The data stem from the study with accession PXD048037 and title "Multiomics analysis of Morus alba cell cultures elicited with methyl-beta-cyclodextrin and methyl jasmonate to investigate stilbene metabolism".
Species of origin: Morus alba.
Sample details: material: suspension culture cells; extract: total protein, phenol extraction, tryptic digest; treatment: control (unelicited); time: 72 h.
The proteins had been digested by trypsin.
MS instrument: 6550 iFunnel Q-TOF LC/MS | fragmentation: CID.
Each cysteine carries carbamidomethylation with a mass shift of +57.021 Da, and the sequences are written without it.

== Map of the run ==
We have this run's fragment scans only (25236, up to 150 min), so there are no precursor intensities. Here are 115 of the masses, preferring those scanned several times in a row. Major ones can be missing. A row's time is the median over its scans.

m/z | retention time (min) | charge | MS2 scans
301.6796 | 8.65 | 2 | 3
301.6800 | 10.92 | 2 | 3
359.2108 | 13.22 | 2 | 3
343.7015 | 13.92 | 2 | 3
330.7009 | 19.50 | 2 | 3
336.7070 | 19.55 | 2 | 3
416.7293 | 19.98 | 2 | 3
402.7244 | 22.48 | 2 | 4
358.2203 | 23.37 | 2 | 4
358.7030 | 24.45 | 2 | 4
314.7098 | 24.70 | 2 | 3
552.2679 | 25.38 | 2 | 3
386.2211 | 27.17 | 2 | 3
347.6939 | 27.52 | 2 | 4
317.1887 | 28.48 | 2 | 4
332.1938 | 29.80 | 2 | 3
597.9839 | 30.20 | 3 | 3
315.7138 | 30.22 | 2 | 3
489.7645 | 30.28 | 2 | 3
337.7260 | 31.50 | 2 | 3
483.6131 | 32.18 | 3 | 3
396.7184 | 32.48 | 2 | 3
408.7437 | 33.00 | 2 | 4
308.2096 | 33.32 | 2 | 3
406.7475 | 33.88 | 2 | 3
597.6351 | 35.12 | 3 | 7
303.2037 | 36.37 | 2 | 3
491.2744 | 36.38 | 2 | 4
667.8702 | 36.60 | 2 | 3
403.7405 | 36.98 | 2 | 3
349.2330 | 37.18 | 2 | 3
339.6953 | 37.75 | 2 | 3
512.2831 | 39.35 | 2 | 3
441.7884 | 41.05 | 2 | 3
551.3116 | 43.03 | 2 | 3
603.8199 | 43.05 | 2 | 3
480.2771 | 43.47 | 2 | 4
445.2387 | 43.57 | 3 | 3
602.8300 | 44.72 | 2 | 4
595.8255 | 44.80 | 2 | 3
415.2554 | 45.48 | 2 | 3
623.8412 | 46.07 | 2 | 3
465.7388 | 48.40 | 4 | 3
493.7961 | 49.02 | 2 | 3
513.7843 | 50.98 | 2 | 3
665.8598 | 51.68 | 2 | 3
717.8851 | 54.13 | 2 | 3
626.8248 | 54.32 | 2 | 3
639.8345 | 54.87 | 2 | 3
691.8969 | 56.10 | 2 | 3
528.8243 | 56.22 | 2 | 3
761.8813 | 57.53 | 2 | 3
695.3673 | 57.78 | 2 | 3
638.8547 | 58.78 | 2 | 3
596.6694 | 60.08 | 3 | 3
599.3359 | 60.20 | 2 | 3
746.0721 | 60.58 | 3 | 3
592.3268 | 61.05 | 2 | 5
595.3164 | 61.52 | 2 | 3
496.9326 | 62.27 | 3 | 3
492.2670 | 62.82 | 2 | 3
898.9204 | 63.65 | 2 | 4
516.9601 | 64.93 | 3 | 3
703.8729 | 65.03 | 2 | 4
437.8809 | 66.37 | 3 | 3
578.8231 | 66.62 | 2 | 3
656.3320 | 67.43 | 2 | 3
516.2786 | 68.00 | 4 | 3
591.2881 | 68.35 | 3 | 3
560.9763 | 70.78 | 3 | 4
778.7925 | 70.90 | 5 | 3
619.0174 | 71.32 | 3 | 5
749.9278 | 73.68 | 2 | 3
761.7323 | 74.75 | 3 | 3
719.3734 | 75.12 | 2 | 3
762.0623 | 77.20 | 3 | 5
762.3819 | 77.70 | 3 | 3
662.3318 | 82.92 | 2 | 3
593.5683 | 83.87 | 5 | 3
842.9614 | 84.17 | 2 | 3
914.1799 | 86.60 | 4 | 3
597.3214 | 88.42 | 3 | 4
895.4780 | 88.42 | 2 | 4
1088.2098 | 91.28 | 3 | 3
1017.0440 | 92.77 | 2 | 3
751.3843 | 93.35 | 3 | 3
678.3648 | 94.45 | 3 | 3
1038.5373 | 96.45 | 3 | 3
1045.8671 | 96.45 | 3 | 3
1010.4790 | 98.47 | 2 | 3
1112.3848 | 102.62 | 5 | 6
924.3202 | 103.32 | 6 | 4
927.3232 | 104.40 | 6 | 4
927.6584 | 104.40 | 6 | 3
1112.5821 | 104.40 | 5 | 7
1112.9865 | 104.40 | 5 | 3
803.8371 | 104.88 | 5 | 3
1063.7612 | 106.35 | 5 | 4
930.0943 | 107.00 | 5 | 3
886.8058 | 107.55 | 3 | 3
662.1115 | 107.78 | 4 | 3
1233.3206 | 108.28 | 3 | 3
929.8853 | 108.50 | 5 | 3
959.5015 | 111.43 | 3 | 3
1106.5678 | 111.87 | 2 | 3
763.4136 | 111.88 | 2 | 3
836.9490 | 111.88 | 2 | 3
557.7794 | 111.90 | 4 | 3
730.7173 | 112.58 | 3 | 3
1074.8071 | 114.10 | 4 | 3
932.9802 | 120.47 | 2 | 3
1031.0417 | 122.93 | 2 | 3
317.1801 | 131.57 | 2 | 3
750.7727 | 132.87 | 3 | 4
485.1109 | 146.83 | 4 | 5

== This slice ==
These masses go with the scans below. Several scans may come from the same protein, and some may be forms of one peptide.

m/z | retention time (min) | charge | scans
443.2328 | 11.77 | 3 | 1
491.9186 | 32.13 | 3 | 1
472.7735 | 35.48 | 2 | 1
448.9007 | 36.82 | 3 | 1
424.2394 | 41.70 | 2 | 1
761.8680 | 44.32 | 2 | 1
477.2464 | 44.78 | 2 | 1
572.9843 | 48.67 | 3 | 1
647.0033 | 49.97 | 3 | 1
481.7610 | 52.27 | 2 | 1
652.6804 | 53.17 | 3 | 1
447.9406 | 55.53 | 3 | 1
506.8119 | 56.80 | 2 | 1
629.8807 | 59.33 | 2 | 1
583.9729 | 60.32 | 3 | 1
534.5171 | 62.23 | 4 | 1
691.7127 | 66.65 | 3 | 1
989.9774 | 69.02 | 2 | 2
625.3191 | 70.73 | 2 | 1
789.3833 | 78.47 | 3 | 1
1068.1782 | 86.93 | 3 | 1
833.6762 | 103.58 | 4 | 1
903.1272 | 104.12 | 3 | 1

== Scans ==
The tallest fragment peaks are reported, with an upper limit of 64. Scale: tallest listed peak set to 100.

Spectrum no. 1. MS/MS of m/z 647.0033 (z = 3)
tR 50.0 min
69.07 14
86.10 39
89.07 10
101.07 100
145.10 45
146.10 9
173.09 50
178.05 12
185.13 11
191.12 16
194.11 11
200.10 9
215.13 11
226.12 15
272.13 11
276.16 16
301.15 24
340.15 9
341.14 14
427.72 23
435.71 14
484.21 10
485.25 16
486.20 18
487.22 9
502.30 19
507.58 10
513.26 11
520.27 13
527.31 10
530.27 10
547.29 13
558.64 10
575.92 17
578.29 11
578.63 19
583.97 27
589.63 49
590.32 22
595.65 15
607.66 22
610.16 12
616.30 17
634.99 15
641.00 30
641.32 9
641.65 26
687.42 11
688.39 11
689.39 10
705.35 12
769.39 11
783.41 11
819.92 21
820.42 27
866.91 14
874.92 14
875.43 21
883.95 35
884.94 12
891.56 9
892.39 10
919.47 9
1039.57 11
Fragment ions: y2 +EK 276.16 | y6 783.41 | y7(2+) +A 427.72 | y13(2+) 769.39 | y14(2+) +T 819.92 | y15(2+) +Q 883.95 | y15(3+) 589.63 | y16(2+) +A 919.47 | b2 +TA 173.09 | b3 +Q 301.15 | y15-NH3(2+) 875.43 | a2 145.10 | prec-H2O(3+) 641.00 | prec-NH3(3+) 641.32 | immonium L/I 86.10 | immonium Q 101.07 | y14(2+)+i 820.42
Candidate: TAQTQEELLAAHLEQEK (prob. 90%)
Source protein: Nascent polypeptide-associated complex subunit alpha-like protein (L484_002489, W9S3Y1, Morus notabilis)

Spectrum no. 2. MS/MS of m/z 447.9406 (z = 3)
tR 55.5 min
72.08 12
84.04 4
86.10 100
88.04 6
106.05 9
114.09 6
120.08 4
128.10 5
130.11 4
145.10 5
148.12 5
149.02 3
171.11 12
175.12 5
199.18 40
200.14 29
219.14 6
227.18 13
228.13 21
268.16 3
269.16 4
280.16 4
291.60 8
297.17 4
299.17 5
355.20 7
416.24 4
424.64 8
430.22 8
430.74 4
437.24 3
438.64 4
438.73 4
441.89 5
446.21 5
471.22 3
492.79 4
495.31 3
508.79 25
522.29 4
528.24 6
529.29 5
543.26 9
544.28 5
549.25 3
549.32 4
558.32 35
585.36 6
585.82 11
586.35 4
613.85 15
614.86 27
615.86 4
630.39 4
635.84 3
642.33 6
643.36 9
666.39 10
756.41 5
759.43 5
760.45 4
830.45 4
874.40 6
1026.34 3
Fragment ions: y1 +R 175.12 | y5 630.39 | y6 +E 759.43 | y9(2+) +SVA 508.79 | y10(2+) +V 558.32 | y11(2+) +L 614.86 | b2 +LL 227.18 | y10-H2O(2+) 549.32 | a2 199.18 | immonium V 72.08 | immonium L/I 86.10 | immonium D 88.04
Candidate: LLVSVAEKDVLR (prob. 99%)
Source protein: a variant or close relative of Putative carboxylesterase 2 (L484_000581, W9SEI7, Morus notabilis)

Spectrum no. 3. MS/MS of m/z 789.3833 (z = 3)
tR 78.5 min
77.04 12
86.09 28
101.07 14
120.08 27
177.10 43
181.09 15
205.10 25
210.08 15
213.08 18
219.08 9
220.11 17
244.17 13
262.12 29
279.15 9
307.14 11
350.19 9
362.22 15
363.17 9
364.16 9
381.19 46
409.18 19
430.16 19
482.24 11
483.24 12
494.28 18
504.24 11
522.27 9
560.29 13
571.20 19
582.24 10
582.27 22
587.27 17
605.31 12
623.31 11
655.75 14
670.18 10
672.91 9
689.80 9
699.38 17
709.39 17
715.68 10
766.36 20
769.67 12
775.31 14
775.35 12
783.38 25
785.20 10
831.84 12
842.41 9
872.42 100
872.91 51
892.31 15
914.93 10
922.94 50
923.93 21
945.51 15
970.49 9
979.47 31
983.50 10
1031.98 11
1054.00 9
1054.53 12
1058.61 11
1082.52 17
Fragment ions: y6 699.38 | y6(2+) 350.19 | y8 +FV 945.51 | y9 +L 1058.61 | y14(2+) 766.36 | y16(2+) +PD 872.42 | y17(2+) +T 922.94 | y18(2+) +I 979.47 | b2 +GF 205.10 | b3 +G 262.12 | b4 +F 409.18 | b5 +I 522.27 | b6 +T 623.31 | y18-H2O(2+) 970.49 | b6-H2O 605.31 | a2 177.10 | a4 381.19 | a5 494.28 | prec-H2O(3+) 783.38 | internal PDDGGE 571.20 | immonium L/I 86.09 | immonium F 120.08
Candidate: GFGFITPDDGGEDLFVHQSSIK (prob. 90%)
Source protein: Glycine-rich protein 2 (L484_026671, W9SMZ6, Morus notabilis)

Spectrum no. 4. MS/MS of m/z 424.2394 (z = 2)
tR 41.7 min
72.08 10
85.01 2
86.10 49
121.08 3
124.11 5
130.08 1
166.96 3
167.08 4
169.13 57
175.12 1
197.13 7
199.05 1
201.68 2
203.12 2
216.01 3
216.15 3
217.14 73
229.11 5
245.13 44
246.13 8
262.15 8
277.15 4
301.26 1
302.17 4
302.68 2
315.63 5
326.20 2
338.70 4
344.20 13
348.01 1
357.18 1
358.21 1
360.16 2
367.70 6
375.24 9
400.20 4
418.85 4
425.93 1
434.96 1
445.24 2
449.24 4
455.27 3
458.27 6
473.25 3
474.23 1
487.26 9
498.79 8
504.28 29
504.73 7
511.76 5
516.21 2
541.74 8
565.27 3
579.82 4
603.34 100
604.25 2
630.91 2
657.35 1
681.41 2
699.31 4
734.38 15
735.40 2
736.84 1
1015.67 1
Fragment ions: y1 +R 175.12 | y2 +S 262.15 | y3 +L 375.24 | y4 +E 504.28 | y5 +V 603.34 | y6 +M 734.38 | y6(2+) 367.70 | b2 +LM 245.13 | b3 +V 344.20 | b4 +E 473.25 | y3-NH3 358.21 | y4-NH3 487.26 | a2 217.14 | internal MVE 360.16 | immonium L/I 86.10
Candidate: LMVELSR (prob. 99%)
Source protein: T-complex protein 1 subunit epsilon (L484_027635, W9RKH7, Morus notabilis)

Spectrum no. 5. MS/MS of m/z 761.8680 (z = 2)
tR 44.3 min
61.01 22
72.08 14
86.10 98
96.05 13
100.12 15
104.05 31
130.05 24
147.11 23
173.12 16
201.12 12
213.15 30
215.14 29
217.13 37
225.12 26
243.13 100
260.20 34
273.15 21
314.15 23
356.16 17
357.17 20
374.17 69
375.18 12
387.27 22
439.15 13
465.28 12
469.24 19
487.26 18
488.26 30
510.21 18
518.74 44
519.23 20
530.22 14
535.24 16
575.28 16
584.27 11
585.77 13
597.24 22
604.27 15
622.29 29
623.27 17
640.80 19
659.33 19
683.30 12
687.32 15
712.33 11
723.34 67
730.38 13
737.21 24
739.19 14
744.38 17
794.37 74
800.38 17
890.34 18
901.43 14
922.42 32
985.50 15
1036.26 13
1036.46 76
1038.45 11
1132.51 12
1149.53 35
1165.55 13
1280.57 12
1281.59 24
Fragment ions: y1 +K 147.11 | y2 +L 260.20 | y5 +SCD 622.29 | y6 +T 723.34 | y7 +A 794.37 | y8 +Q 922.42 | y9 +N 1036.46 | y9(2+) 518.74 | y10(2+) +I 575.28 | y11 +M 1280.57 | y11(2+) 640.80 | b2 +EI 243.13 | b3 +M 374.17 | b4 +I 487.26 | b8 901.43 | y5-H2O 604.27 | y10-NH3 1132.51 | b2-H2O 225.12 | b3-H2O 356.16 | b4-H2O 469.24 | b5-NH3 584.27 | b6-NH3 712.33 | internal NQA 314.15 | immonium L/I 86.10 | immonium M 104.05
Candidate: EIMINQATSCDLK (prob. 99%)
Source protein: Small ribosomal subunit protein eS1 (L484_006165, W9QKG7, Morus notabilis)

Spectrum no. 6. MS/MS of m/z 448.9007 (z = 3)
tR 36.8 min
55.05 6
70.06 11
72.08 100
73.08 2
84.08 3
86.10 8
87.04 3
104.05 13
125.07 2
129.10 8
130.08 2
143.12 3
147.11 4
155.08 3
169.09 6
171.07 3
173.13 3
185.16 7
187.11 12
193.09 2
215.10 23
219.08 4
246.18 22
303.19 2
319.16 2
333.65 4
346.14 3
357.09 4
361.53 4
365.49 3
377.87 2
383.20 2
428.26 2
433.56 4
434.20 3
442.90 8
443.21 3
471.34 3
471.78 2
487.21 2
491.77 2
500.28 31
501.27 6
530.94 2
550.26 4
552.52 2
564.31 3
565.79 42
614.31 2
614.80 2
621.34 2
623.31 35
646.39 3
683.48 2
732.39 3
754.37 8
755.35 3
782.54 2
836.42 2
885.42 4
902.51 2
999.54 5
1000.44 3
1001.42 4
Fragment ions: y1 +K 147.11 | y2 +V 246.18 | y6 732.39 | y8 +GL 902.51 | y9 +P 999.54 | y9(2+) 500.28 | y10(2+) +M 565.79 | y11(2+) +D 623.31 | b2 +VD 215.10 | b3 +M 346.14 | b10(2+) 550.26 | y1-H2O 129.10 | y1-NH3 130.08 | y9-NH3(2+) 491.77 | y11-H2O(2+) 614.31 | y11-NH3(2+) 614.80 | a2 187.11 | prec-H2O(3+) 442.90 | internal PG 155.08 | internal DKQD 487.21 | immonium P 70.06 | immonium V 72.08 | immonium L/I 86.10 | immonium M 104.05 | immonium V+i 73.08
Candidate: VDMPGLDKQDVK (prob. 99%)
Source protein: SHSP domain-containing protein (L484_001270, W9T1J8, Morus notabilis)

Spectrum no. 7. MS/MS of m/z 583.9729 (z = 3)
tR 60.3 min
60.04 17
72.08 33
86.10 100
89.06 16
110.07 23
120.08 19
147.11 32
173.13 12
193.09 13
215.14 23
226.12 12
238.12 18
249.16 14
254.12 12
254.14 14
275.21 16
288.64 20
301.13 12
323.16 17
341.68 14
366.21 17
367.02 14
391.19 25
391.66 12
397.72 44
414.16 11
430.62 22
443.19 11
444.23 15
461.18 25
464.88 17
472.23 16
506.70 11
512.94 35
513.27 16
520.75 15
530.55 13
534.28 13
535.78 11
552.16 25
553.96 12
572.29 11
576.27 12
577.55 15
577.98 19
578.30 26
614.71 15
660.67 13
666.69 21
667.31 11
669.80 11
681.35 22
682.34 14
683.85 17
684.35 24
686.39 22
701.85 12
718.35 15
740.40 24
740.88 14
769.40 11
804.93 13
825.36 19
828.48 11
Fragment ions: y1 +K 147.11 | y2 +K 275.21 | y5 +GSD 534.28 | y6 +F 681.35 | y7(2+) +L 397.72 | y13(2+) 683.85 | y14(2+) +L 740.40 | b4 513.27 | b2-NH3 254.12 | b3-H2O 366.21 | b6-H2O 667.31 | b8-H2O 825.36 | prec-H2O(3+) 577.98 | prec-NH3(3+) 578.30 | immonium L/I 86.10 | immonium F 120.08
Candidate: (fo)-NKLEGDASLLFGSDKK (prob. 80%) or none of these (prob. 20%)
Source protein: Polygalacturonase inhibitor (L484_028061, W9SWB8, Morus notabilis), if the peptide is right

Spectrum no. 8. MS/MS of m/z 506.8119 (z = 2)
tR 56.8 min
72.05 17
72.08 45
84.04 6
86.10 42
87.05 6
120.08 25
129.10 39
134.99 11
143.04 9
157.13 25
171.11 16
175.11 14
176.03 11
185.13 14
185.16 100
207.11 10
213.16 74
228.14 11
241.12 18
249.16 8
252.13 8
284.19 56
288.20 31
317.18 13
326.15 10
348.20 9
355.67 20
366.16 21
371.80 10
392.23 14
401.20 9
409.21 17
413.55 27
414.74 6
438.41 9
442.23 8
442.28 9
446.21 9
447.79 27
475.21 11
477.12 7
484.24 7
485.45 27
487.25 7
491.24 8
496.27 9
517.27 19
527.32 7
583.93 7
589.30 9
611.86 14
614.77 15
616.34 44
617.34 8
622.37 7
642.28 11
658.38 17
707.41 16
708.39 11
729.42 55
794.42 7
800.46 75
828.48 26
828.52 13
Fragment ions: y2 +LR 288.20 | y4 +ND 517.27 | y5 +V 616.34 | y6 +L 729.42 | y7 +A 800.46 | b2 +LV 213.16 | b3 +A 284.19 | y7-NH3(2+) 392.23 | b7-H2O 707.41 | b7-NH3 708.39 | a2 185.16 | internal VA 171.11 | internal AL 185.13 | internal LVND 442.23 | immonium V 72.08 | immonium L/I 86.10
Candidate: LVALVNDLR (prob. 99%)
Source protein: Alpha-ketoglutarate-dependent dioxygenase AlkB-like domain-containing protein (L484_019288, W9S2C1, Morus notabilis)

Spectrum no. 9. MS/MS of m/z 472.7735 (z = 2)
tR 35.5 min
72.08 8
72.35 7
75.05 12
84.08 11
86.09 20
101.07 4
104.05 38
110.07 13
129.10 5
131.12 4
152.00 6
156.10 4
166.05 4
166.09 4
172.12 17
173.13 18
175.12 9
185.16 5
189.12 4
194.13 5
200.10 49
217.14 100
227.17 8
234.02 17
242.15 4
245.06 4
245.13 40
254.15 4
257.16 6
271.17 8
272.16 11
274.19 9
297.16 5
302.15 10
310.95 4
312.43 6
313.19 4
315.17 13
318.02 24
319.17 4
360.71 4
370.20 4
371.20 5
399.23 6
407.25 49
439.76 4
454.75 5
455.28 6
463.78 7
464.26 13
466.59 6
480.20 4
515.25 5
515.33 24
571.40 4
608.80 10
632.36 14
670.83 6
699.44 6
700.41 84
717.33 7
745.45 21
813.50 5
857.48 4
Fragment ions: y1 +R 175.12 | y2 +V 274.19 | y4 +QI 515.33 | y6 +GQ 700.41 | y7 +I 813.50 | y7(2+) 407.25 | b2 +MI 245.13 | b3 +G 302.15 | y2-NH3 257.16 | a2 217.14 | prec-NH3(2+) 464.26 | internal QI 242.15 | internal QQI 370.20 | immonium V 72.08 | immonium L/I 86.09 | immonium Q 101.07 | immonium M 104.05
Candidate: MIGQQIVR (prob. 95%)
Source protein: Polyadenylate-binding protein RBP47B (L484_017881, W9SPF1, Morus notabilis)

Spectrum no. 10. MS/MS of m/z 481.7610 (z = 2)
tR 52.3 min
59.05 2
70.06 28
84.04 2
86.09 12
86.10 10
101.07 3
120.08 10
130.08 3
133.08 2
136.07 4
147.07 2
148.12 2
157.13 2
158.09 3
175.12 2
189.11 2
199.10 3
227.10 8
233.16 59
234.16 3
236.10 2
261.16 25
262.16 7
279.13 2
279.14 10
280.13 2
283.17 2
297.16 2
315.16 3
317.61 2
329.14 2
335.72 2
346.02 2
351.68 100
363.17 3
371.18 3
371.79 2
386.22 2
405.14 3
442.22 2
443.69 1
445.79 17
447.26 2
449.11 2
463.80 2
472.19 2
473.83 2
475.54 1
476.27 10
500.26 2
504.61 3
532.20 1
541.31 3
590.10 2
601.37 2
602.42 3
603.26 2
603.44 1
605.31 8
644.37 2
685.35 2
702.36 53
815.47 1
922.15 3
Fragment ions: y1 +R 175.12 | y4 +MIG 476.27 | y5 +E 605.31 | y6 +P 702.36 | y6(2+) 351.68 | b2 +FI 261.16 | y1-NH3 158.09 | a2 233.16 | immonium P 70.06 | immonium E-H2O 84.04 | immonium L/I 86.10 | immonium F 120.08
Candidate: FIPEMIGR (prob. 95%)
Source protein: Small ribosomal subunit protein eS1 (L484_006165, W9QKG7, Morus notabilis)

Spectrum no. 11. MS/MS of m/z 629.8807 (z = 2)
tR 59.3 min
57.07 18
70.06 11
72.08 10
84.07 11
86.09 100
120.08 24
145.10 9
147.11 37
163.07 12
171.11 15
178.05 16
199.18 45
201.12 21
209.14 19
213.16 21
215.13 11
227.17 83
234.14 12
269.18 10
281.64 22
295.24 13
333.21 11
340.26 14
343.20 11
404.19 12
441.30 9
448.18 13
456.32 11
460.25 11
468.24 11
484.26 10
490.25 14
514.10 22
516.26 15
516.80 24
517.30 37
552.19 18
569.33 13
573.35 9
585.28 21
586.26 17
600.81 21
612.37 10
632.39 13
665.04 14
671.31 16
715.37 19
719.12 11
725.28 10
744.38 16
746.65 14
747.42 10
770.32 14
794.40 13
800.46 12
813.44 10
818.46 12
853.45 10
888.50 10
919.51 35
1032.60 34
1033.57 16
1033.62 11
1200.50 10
Fragment ions: y1 +K 147.11 | y2 +S 234.14 | y3 +V 333.21 | y6 +TVV 632.39 | y7 +D 747.42 | y8 +A 818.46 | y9 +T 919.51 | y9(2+) 460.25 | y10 +I 1032.60 | y10(2+) 516.80 | y11(2+) +L 573.35 | b2 +LL 227.17 | b3 +I 340.26 | b4 +T 441.30 | y8-H2O 800.46 | a2 199.18 | immonium V 72.08 | immonium L/I 86.09
Candidate: LLITADTVVVSK (prob. 90%)
Source protein: Maf-like protein (L484_020315, W9QH80, Morus notabilis)

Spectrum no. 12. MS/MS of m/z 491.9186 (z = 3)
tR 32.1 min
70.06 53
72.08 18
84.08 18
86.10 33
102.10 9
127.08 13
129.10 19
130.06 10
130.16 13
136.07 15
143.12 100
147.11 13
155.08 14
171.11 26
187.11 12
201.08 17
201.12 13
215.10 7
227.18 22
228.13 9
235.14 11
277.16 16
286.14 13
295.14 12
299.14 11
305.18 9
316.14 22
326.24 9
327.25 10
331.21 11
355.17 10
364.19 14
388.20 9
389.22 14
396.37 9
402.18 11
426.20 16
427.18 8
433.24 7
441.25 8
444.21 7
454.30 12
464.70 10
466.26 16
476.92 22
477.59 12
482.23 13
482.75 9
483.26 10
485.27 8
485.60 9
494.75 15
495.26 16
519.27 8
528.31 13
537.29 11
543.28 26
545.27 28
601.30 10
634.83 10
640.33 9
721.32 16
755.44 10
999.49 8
Fragment ions: y1 +K 147.11 | y3 +GT 305.18 | y4 +Q 433.24 | y11(2+) 494.75 | y12(2+) +T 545.27 | b2 +AV 171.11 | b3 +D 286.14 | b6 +VTG 543.28 | b7 +P 640.33 | y5-H2O 528.31 | a2 143.12 | immonium P 70.06 | immonium V 72.08 | immonium L/I 86.10
Candidate: AVDVTGPGGSSLQGTK (prob. 90%)
Source protein: Glycine-rich protein 2 (L484_026671, W9SMZ6, Morus notabilis)

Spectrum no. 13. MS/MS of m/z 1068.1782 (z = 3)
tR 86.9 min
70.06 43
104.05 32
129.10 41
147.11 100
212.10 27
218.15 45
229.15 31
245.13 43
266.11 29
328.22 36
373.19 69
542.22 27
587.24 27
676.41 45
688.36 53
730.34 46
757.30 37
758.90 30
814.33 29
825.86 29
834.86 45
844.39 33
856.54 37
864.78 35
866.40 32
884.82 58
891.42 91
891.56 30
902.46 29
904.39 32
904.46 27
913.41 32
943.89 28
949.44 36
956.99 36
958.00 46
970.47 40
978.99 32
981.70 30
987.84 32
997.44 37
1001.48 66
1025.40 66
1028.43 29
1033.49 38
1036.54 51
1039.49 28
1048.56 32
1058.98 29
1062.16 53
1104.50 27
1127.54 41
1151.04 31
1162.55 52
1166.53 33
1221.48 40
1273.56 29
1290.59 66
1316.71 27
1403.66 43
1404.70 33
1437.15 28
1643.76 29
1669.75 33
Fragment ions: y1 +K 147.11 | y2 +A 218.15 | y6 688.36 | y8 +DV 902.46 | y9 +M 1033.49 | y11 +EQ 1290.59 | y12 +L 1403.66 | y13(2+) +I 758.90 | b2 +ML 245.13 | b3 +Q 373.19 | b8 814.33 | b9 +V 913.41 | b11 +TI 1127.54 | y1-H2O 129.10 | y11-NH3 1273.56 | b10-NH3 997.44 | b17-NH3 1669.75 | prec-H2O(3+) 1062.16 | immonium P 70.06 | immonium M 104.05
Candidate: MLQGPDGDVTITNDGATILEQMDVDNQIAK (prob. 90%)
Source protein: T-complex protein 1 subunit epsilon (L484_027635, W9RKH7, Morus notabilis)

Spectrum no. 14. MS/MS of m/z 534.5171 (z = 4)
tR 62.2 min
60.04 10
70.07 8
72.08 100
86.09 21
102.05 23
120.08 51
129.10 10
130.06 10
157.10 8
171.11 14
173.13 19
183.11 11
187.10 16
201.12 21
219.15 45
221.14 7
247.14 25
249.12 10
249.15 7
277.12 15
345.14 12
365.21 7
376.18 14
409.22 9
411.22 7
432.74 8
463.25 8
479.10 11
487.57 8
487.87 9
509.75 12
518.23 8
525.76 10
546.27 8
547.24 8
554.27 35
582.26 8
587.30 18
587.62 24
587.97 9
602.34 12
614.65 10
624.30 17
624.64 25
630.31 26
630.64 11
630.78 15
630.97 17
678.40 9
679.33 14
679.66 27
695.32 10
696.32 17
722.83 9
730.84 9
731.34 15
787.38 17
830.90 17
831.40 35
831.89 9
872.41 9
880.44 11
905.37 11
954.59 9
Fragment ions: y3 +AYR 409.22 | y4 +H 546.27 | y7 +DED 905.37 | y11(2+) 695.32 | y12(2+) +A 730.84 | y12(3+) 487.57 | y13(2+) +L 787.38 | y14(2+) +S 830.90 | y14(3+) 554.27 | y15(2+) +V 880.44 | y15(3+) 587.30 | y16(3+) +E 630.31 | y17(3+) +F 679.33 | y17(4+) 509.75 | b2 +VF 247.14 | b3 +E 376.18 | a2 219.15 | internal FE-CO 249.12 | internal FE 277.12 | immonium V 72.08 | immonium F 120.08 | y12(2+)+i 731.34
Candidate: VFEVSLADLQKDEDHAYR (prob. 99%)
Source protein: Small ribosomal subunit protein eS1 (L484_006165, W9QKG7, Morus notabilis)

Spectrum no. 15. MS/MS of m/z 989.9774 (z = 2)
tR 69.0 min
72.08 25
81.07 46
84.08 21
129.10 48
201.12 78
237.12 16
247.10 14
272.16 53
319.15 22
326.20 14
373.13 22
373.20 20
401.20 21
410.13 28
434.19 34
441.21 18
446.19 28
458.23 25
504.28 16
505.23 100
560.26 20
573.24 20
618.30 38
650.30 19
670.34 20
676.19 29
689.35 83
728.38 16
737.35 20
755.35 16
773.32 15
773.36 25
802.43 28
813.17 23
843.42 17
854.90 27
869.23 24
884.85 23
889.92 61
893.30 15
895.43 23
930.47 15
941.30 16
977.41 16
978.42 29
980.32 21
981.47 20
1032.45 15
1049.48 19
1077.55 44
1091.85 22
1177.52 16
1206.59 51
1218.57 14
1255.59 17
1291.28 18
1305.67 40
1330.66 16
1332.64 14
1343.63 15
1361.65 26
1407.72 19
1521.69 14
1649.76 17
Fragment ions: y4 434.19 | y5 +A 505.23 | y6 +I 618.30 | y7 +A 689.35 | y8 +I 802.43 | y9 +Q 930.47 | y10 +F 1077.55 | y11 +E 1206.59 | y12 +V 1305.67 | y17(2+) 889.92 | b2 +SL 201.12 | b3 +A 272.16 | b4 +E 401.20 | b5 +G 458.23 | b6 +D 573.24 | b8 +TV 773.36 | b10 +EF 1049.48 | b11 +Q 1177.52 | b13 +IA 1361.65 | b8-H2O 755.35 | b13-H2O 1343.63 | prec-NH3(2+) 981.47 | immonium V 72.08
Candidate: SLAEGDTVEFQIAIADDGK (prob. 90%)
Source protein: Glycine-rich protein 2 (L484_026671, W9SMZ6, Morus notabilis)

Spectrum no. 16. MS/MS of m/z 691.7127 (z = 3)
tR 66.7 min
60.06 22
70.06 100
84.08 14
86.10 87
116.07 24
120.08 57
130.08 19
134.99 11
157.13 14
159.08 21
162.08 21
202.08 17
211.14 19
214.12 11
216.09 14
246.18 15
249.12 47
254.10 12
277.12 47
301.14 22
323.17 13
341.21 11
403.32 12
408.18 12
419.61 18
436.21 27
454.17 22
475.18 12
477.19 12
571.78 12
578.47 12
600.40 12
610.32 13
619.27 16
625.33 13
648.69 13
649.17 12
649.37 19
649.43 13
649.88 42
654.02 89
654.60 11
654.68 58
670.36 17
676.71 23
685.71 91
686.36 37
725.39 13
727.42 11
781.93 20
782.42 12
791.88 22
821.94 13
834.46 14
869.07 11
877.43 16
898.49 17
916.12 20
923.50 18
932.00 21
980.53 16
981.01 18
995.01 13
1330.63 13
Fragment ions: y2 +VK 246.18 | y13(2+) 725.39 | y14(2+) +L 781.93 | y17(2+) +SNV 932.00 | y18(2+) +P 980.53 | y18(3+) 654.02 | b2 +LP 211.14 | y1-NH3 130.08 | y17-NH3(2+) 923.50 | prec-H2O(3+) 685.71 | internal PSNVLN 625.33 | immonium P 70.06 | immonium L/I 86.10 | immonium F 120.08
Candidate: LPSNVLNSPEKDFVISSVK (prob. 90%)
Source protein: ER membrane protein complex subunit 10 (L484_005580, W9S3W5, Morus notabilis)

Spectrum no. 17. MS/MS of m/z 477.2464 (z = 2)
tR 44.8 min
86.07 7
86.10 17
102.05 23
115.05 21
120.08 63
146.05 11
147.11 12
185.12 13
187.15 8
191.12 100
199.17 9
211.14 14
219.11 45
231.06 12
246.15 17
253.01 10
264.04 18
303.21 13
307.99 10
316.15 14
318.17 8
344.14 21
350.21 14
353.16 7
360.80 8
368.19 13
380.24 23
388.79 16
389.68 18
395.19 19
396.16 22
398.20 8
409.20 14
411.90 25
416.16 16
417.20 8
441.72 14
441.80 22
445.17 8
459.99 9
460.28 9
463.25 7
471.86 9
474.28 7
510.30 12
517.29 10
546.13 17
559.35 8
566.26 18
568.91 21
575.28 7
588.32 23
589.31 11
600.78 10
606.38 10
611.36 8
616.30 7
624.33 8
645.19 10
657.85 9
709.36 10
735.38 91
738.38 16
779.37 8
Fragment ions: y2 +AR 246.15 | y5 +DQV 588.32 | y6 +F 735.38 | y6(2+) 368.19 | y7(2+) +F 441.72 | b2 +AF 219.11 | b7 779.37 | a2 191.12 | immonium F 120.08
Candidate: AFFDQVAR (prob. 95%)
Source protein: UDP-sugar pyrophospharylase (L484_003831, W9QCQ5, Morus notabilis)

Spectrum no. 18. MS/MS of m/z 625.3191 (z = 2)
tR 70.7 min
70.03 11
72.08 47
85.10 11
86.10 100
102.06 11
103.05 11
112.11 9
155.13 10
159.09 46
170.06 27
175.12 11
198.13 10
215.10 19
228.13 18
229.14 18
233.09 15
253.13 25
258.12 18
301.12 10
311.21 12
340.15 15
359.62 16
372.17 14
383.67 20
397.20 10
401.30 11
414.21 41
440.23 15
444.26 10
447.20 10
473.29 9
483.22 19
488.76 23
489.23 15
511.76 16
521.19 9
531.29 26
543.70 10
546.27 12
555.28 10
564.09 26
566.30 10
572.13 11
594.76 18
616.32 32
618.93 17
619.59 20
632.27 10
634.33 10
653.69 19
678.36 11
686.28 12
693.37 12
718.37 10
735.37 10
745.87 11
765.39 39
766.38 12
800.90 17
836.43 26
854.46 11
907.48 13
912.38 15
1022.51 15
Fragment ions: y1 +R 175.12 | y5 531.29 | y6 +F 678.36 | y7 +S 765.39 | y8 +A 836.43 | y9 +W 1022.51 | y9(2+) 511.76 | b2 +LN 228.13 | b3 +W 414.21 | prec-H2O(2+) 616.32 | internal NWA 372.17 | immonium L/I 86.10 | immonium E 102.06 | immonium W 159.09
Candidate: LNWASFGIGER (prob. 99%)
Source protein: Polyadenylate-binding protein RBP47B (L484_017881, W9SPF1, Morus notabilis)

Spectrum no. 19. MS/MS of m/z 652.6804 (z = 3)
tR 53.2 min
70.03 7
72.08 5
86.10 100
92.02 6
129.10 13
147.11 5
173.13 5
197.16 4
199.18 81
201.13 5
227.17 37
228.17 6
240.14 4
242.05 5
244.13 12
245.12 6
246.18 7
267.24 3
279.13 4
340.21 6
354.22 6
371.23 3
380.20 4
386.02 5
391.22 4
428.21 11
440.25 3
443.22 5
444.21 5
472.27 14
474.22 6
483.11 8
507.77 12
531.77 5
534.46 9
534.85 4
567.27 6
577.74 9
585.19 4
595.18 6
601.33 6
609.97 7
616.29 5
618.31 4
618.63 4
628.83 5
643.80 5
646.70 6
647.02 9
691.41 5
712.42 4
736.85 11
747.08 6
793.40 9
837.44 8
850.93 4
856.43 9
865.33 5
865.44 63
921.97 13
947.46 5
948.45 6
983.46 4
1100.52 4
Fragment ions: y1 +K 147.11 | y2 +V 246.18 | y5 +EPE 601.33 | y11(2+) 628.83 | y13(2+) +ES 736.85 | y14(2+) +L 793.40 | y16(2+) +GS 865.44 | y17(2+) +L 921.97 | b2 +LL 227.17 | b4 +GS 371.23 | y16-H2O(2+) 856.43 | a2 199.18 | internal GQKE 443.22 | immonium V 72.08 | immonium L/I 86.10
Candidate: LLGSLESDLNGQKEPEVK (prob. 90%)
Source protein: Rho GDP-dissociation inhibitor 1 (L484_005939, W9QSX4, Morus notabilis)

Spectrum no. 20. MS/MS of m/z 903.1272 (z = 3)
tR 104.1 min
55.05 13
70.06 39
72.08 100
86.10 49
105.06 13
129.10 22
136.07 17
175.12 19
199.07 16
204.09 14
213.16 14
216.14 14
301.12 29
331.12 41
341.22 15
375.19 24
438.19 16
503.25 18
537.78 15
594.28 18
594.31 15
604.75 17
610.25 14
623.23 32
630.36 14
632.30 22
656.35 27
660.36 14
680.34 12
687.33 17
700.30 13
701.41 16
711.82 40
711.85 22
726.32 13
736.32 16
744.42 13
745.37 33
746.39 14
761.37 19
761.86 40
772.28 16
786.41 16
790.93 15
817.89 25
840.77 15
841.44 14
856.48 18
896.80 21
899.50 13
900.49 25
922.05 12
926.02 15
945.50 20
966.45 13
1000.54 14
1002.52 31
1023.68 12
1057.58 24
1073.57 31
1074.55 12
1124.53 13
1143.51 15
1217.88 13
Fragment ions: y1 +R 175.12 | y3 +AE 375.19 | y4 +Q 503.25 | y5 +E 632.30 | y6 +L 745.37 | y8 +SL 945.50 | y9 +G 1002.52 | y10 +A 1073.57 | y18(2+) 900.49 | b3 +SQD 331.12 | b5 +YE 623.23 | b6 +I 736.32 | y7-NH3 841.44 | b2-NH3 199.07 | immonium V 72.08 | immonium L/I 86.10 | immonium Y 136.07
Candidate: SQDYEIGDGTTGVVVLAGSLLEQAER (prob. 90%)
Source protein: T-complex protein 1 subunit epsilon (L484_027635, W9RKH7, Morus notabilis)

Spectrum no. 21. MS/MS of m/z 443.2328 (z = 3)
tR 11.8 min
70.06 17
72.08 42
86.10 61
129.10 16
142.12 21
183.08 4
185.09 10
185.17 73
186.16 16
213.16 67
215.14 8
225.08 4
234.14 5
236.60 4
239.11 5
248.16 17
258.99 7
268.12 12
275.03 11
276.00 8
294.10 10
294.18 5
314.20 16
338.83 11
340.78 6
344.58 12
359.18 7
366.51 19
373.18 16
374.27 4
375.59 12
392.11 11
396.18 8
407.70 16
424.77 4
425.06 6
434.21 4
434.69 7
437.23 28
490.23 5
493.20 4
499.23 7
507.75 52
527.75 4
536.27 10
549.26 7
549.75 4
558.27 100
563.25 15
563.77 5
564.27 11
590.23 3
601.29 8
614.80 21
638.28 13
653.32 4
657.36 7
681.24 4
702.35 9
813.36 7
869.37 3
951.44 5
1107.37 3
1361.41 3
Fragment ions: none
Candidate: no confident match

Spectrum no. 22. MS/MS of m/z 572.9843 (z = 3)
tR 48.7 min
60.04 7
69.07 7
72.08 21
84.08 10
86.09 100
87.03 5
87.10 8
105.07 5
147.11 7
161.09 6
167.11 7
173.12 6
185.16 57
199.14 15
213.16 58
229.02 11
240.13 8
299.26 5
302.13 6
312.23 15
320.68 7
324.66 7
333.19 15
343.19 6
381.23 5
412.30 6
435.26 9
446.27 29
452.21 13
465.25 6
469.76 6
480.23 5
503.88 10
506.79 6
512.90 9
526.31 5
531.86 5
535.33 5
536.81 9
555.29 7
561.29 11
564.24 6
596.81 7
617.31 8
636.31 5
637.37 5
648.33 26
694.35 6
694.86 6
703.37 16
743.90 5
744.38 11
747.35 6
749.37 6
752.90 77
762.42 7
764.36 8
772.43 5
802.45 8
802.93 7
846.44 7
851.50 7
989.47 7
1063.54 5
Fragment ions: y3 +SAR 333.19 | y4 +L 446.27 | y5 +D 561.29 | y6 +S 648.33 | y10 1063.54 | y13(2+) +VDK 703.37 | y14(2+) +V 752.90 | b2 +IV 213.16 | b3 +V 312.23 | b8(2+) 435.26 | y7-NH3 744.38 | y13-H2O(2+) 694.35 | y13-NH3(2+) 694.86 | y14-H2O(2+) 743.90 | b8-H2O 851.50 | b9-H2O(2+) 469.76 | b10-H2O(2+) 526.31 | a2 185.16 | immonium S 60.04 | immonium V 72.08 | immonium L/I 86.09 | immonium L/I+i 87.10
Candidate: IVVVDKNTSLSDLSAR (prob. 90%)
Source protein: PB1 domain-containing protein (L484_017330, W9RRN1, Morus notabilis)

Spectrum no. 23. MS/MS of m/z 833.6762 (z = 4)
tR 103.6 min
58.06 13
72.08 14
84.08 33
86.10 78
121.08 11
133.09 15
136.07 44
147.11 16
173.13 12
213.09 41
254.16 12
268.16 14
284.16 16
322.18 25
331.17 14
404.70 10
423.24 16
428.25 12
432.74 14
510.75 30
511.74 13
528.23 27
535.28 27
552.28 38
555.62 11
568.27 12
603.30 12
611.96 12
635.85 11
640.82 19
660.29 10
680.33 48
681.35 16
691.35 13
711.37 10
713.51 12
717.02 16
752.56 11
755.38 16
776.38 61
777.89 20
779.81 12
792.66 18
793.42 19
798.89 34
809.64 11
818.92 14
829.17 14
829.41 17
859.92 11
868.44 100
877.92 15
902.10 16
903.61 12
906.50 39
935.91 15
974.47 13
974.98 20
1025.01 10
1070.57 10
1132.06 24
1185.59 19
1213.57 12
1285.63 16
Fragment ions: y2 +FR 322.18 | y3 +T 423.24 | y4 +E 552.28 | y5 +Q 680.33 | y6 +L 793.42 | y7 +L 906.50 | y8(2+) +Y 535.28 | y10 +TD 1285.63 | y13(2+) +PDV 798.89 | b10(2+) 510.75 | b12(2+) +IF 640.82 | b15(2+) +VGD 776.38 | b16(3+) +L 555.62 | b17(2+) +A 868.44 | b19(2+) +PD 974.47 | b22(2+) +VTD 1132.06 | b23(2+) +Y 1213.57 | b13-H2O(2+) 681.35 | b17-NH3(2+) 859.92 | prec-H2O(4+) 829.17 | prec-NH3(4+) 829.41 | internal PD 213.09 | internal PDVTD 528.23 | immonium V 72.08 | immonium L/I 86.10 | immonium Y 136.07
Candidate: RPDAAGVEHSIFVGDLAPDVTDYLLQETFR (prob. 90%)
Source protein: Polyadenylate-binding protein RBP47B (L484_017881, W9SPF1, Morus notabilis)

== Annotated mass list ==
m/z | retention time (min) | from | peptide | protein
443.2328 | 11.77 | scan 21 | not assigned | -
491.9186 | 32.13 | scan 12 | AVDVTGPGGSSLQGTK | Glycine-rich protein 2 (W9SMZ6)
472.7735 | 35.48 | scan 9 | MIGQQIVR | Polyadenylate-binding protein RBP47B (W9SPF1)
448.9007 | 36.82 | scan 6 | VDMPGLDKQDVK | SHSP domain-containing protein (W9T1J8)
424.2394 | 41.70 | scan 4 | LMVELSR | T-complex protein 1 subunit epsilon (W9RKH7)
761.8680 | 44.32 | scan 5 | EIMINQATSCDLK | Small ribosomal subunit protein eS1 (W9QKG7)
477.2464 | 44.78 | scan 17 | AFFDQVAR | UDP-sugar pyrophospharylase (W9QCQ5)
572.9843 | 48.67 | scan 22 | IVVVDKNTSLSDLSAR | PB1 domain-containing protein (W9RRN1)
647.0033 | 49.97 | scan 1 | TAQTQEELLAAHLEQEK | Nascent polypeptide-associated complex subunit alpha-like protein (W9S3Y1)
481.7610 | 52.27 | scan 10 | FIPEMIGR | Small ribosomal subunit protein eS1 (W9QKG7)
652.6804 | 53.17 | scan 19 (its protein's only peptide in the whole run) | LLGSLESDLNGQKEPEVK | Rho GDP-dissociation inhibitor 1 (W9QSX4) (rests on one peptide)
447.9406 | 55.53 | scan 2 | LLVSVAEKDVLR | a variant or close relative of Putative carboxylesterase 2 (W9SEI7)
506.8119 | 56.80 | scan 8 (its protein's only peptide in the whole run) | LVALVNDLR | Alpha-ketoglutarate-dependent dioxygenase AlkB-like domain-containing protein (W9S2C1) (rests on one peptide)
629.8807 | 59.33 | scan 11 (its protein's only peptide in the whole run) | LLITADTVVVSK | Maf-like protein (W9QH80) (rests on one peptide)
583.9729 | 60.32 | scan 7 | (fo)-NKLEGDASLLFGSDKK (uncertain) | Polygalacturonase inhibitor (W9SWB8), if the peptide is right
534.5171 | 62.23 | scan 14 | VFEVSLADLQKDEDHAYR | Small ribosomal subunit protein eS1 (W9QKG7)
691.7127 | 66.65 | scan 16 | LPSNVLNSPEKDFVISSVK | ER membrane protein complex subunit 10 (W9S3W5)
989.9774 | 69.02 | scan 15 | SLAEGDTVEFQIAIADDGK | Glycine-rich protein 2 (W9SMZ6)
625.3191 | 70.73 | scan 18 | LNWASFGIGER | Polyadenylate-binding protein RBP47B (W9SPF1)
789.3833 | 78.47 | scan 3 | GFGFITPDDGGEDLFVHQSSIK | Glycine-rich protein 2 (W9SMZ6)
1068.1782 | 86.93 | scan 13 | MLQGPDGDVTITNDGATILEQMDVDNQIAK | T-complex protein 1 subunit epsilon (W9RKH7)
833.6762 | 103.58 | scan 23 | RPDAAGVEHSIFVGDLAPDVTDYLLQETFR | Polyadenylate-binding protein RBP47B (W9SPF1)
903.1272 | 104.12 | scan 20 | SQDYEIGDGTTGVVVLAGSLLEQAER | T-complex protein 1 subunit epsilon (W9RKH7)

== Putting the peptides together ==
- Scans 3, 12 and 15: 3 peptides of Glycine-rich protein 2 (L484_026671, W9SMZ6, Morus notabilis). These scans cover residues 18-39, 45-63 and 66-81 of its 258 residues.
- Scans 4, 13 and 20: 3 peptides of T-complex protein 1 subunit epsilon (L484_027635, W9RKH7, Morus notabilis). These scans cover residues 56-118 of its 550 residues.
- Scans 5, 10 and 14: 3 peptides of Small ribosomal subunit protein eS1 (L484_006165, W9QKG7, Morus notabilis). These scans cover residues 65-82, 170-182 and 188-195 of its 262 residues.
- Scans 9, 18 and 23: 3 peptides of Polyadenylate-binding protein RBP47B (L484_017881, W9SPF1, Morus notabilis). These scans cover residues 111-151 and 307-314 of its 469 residues.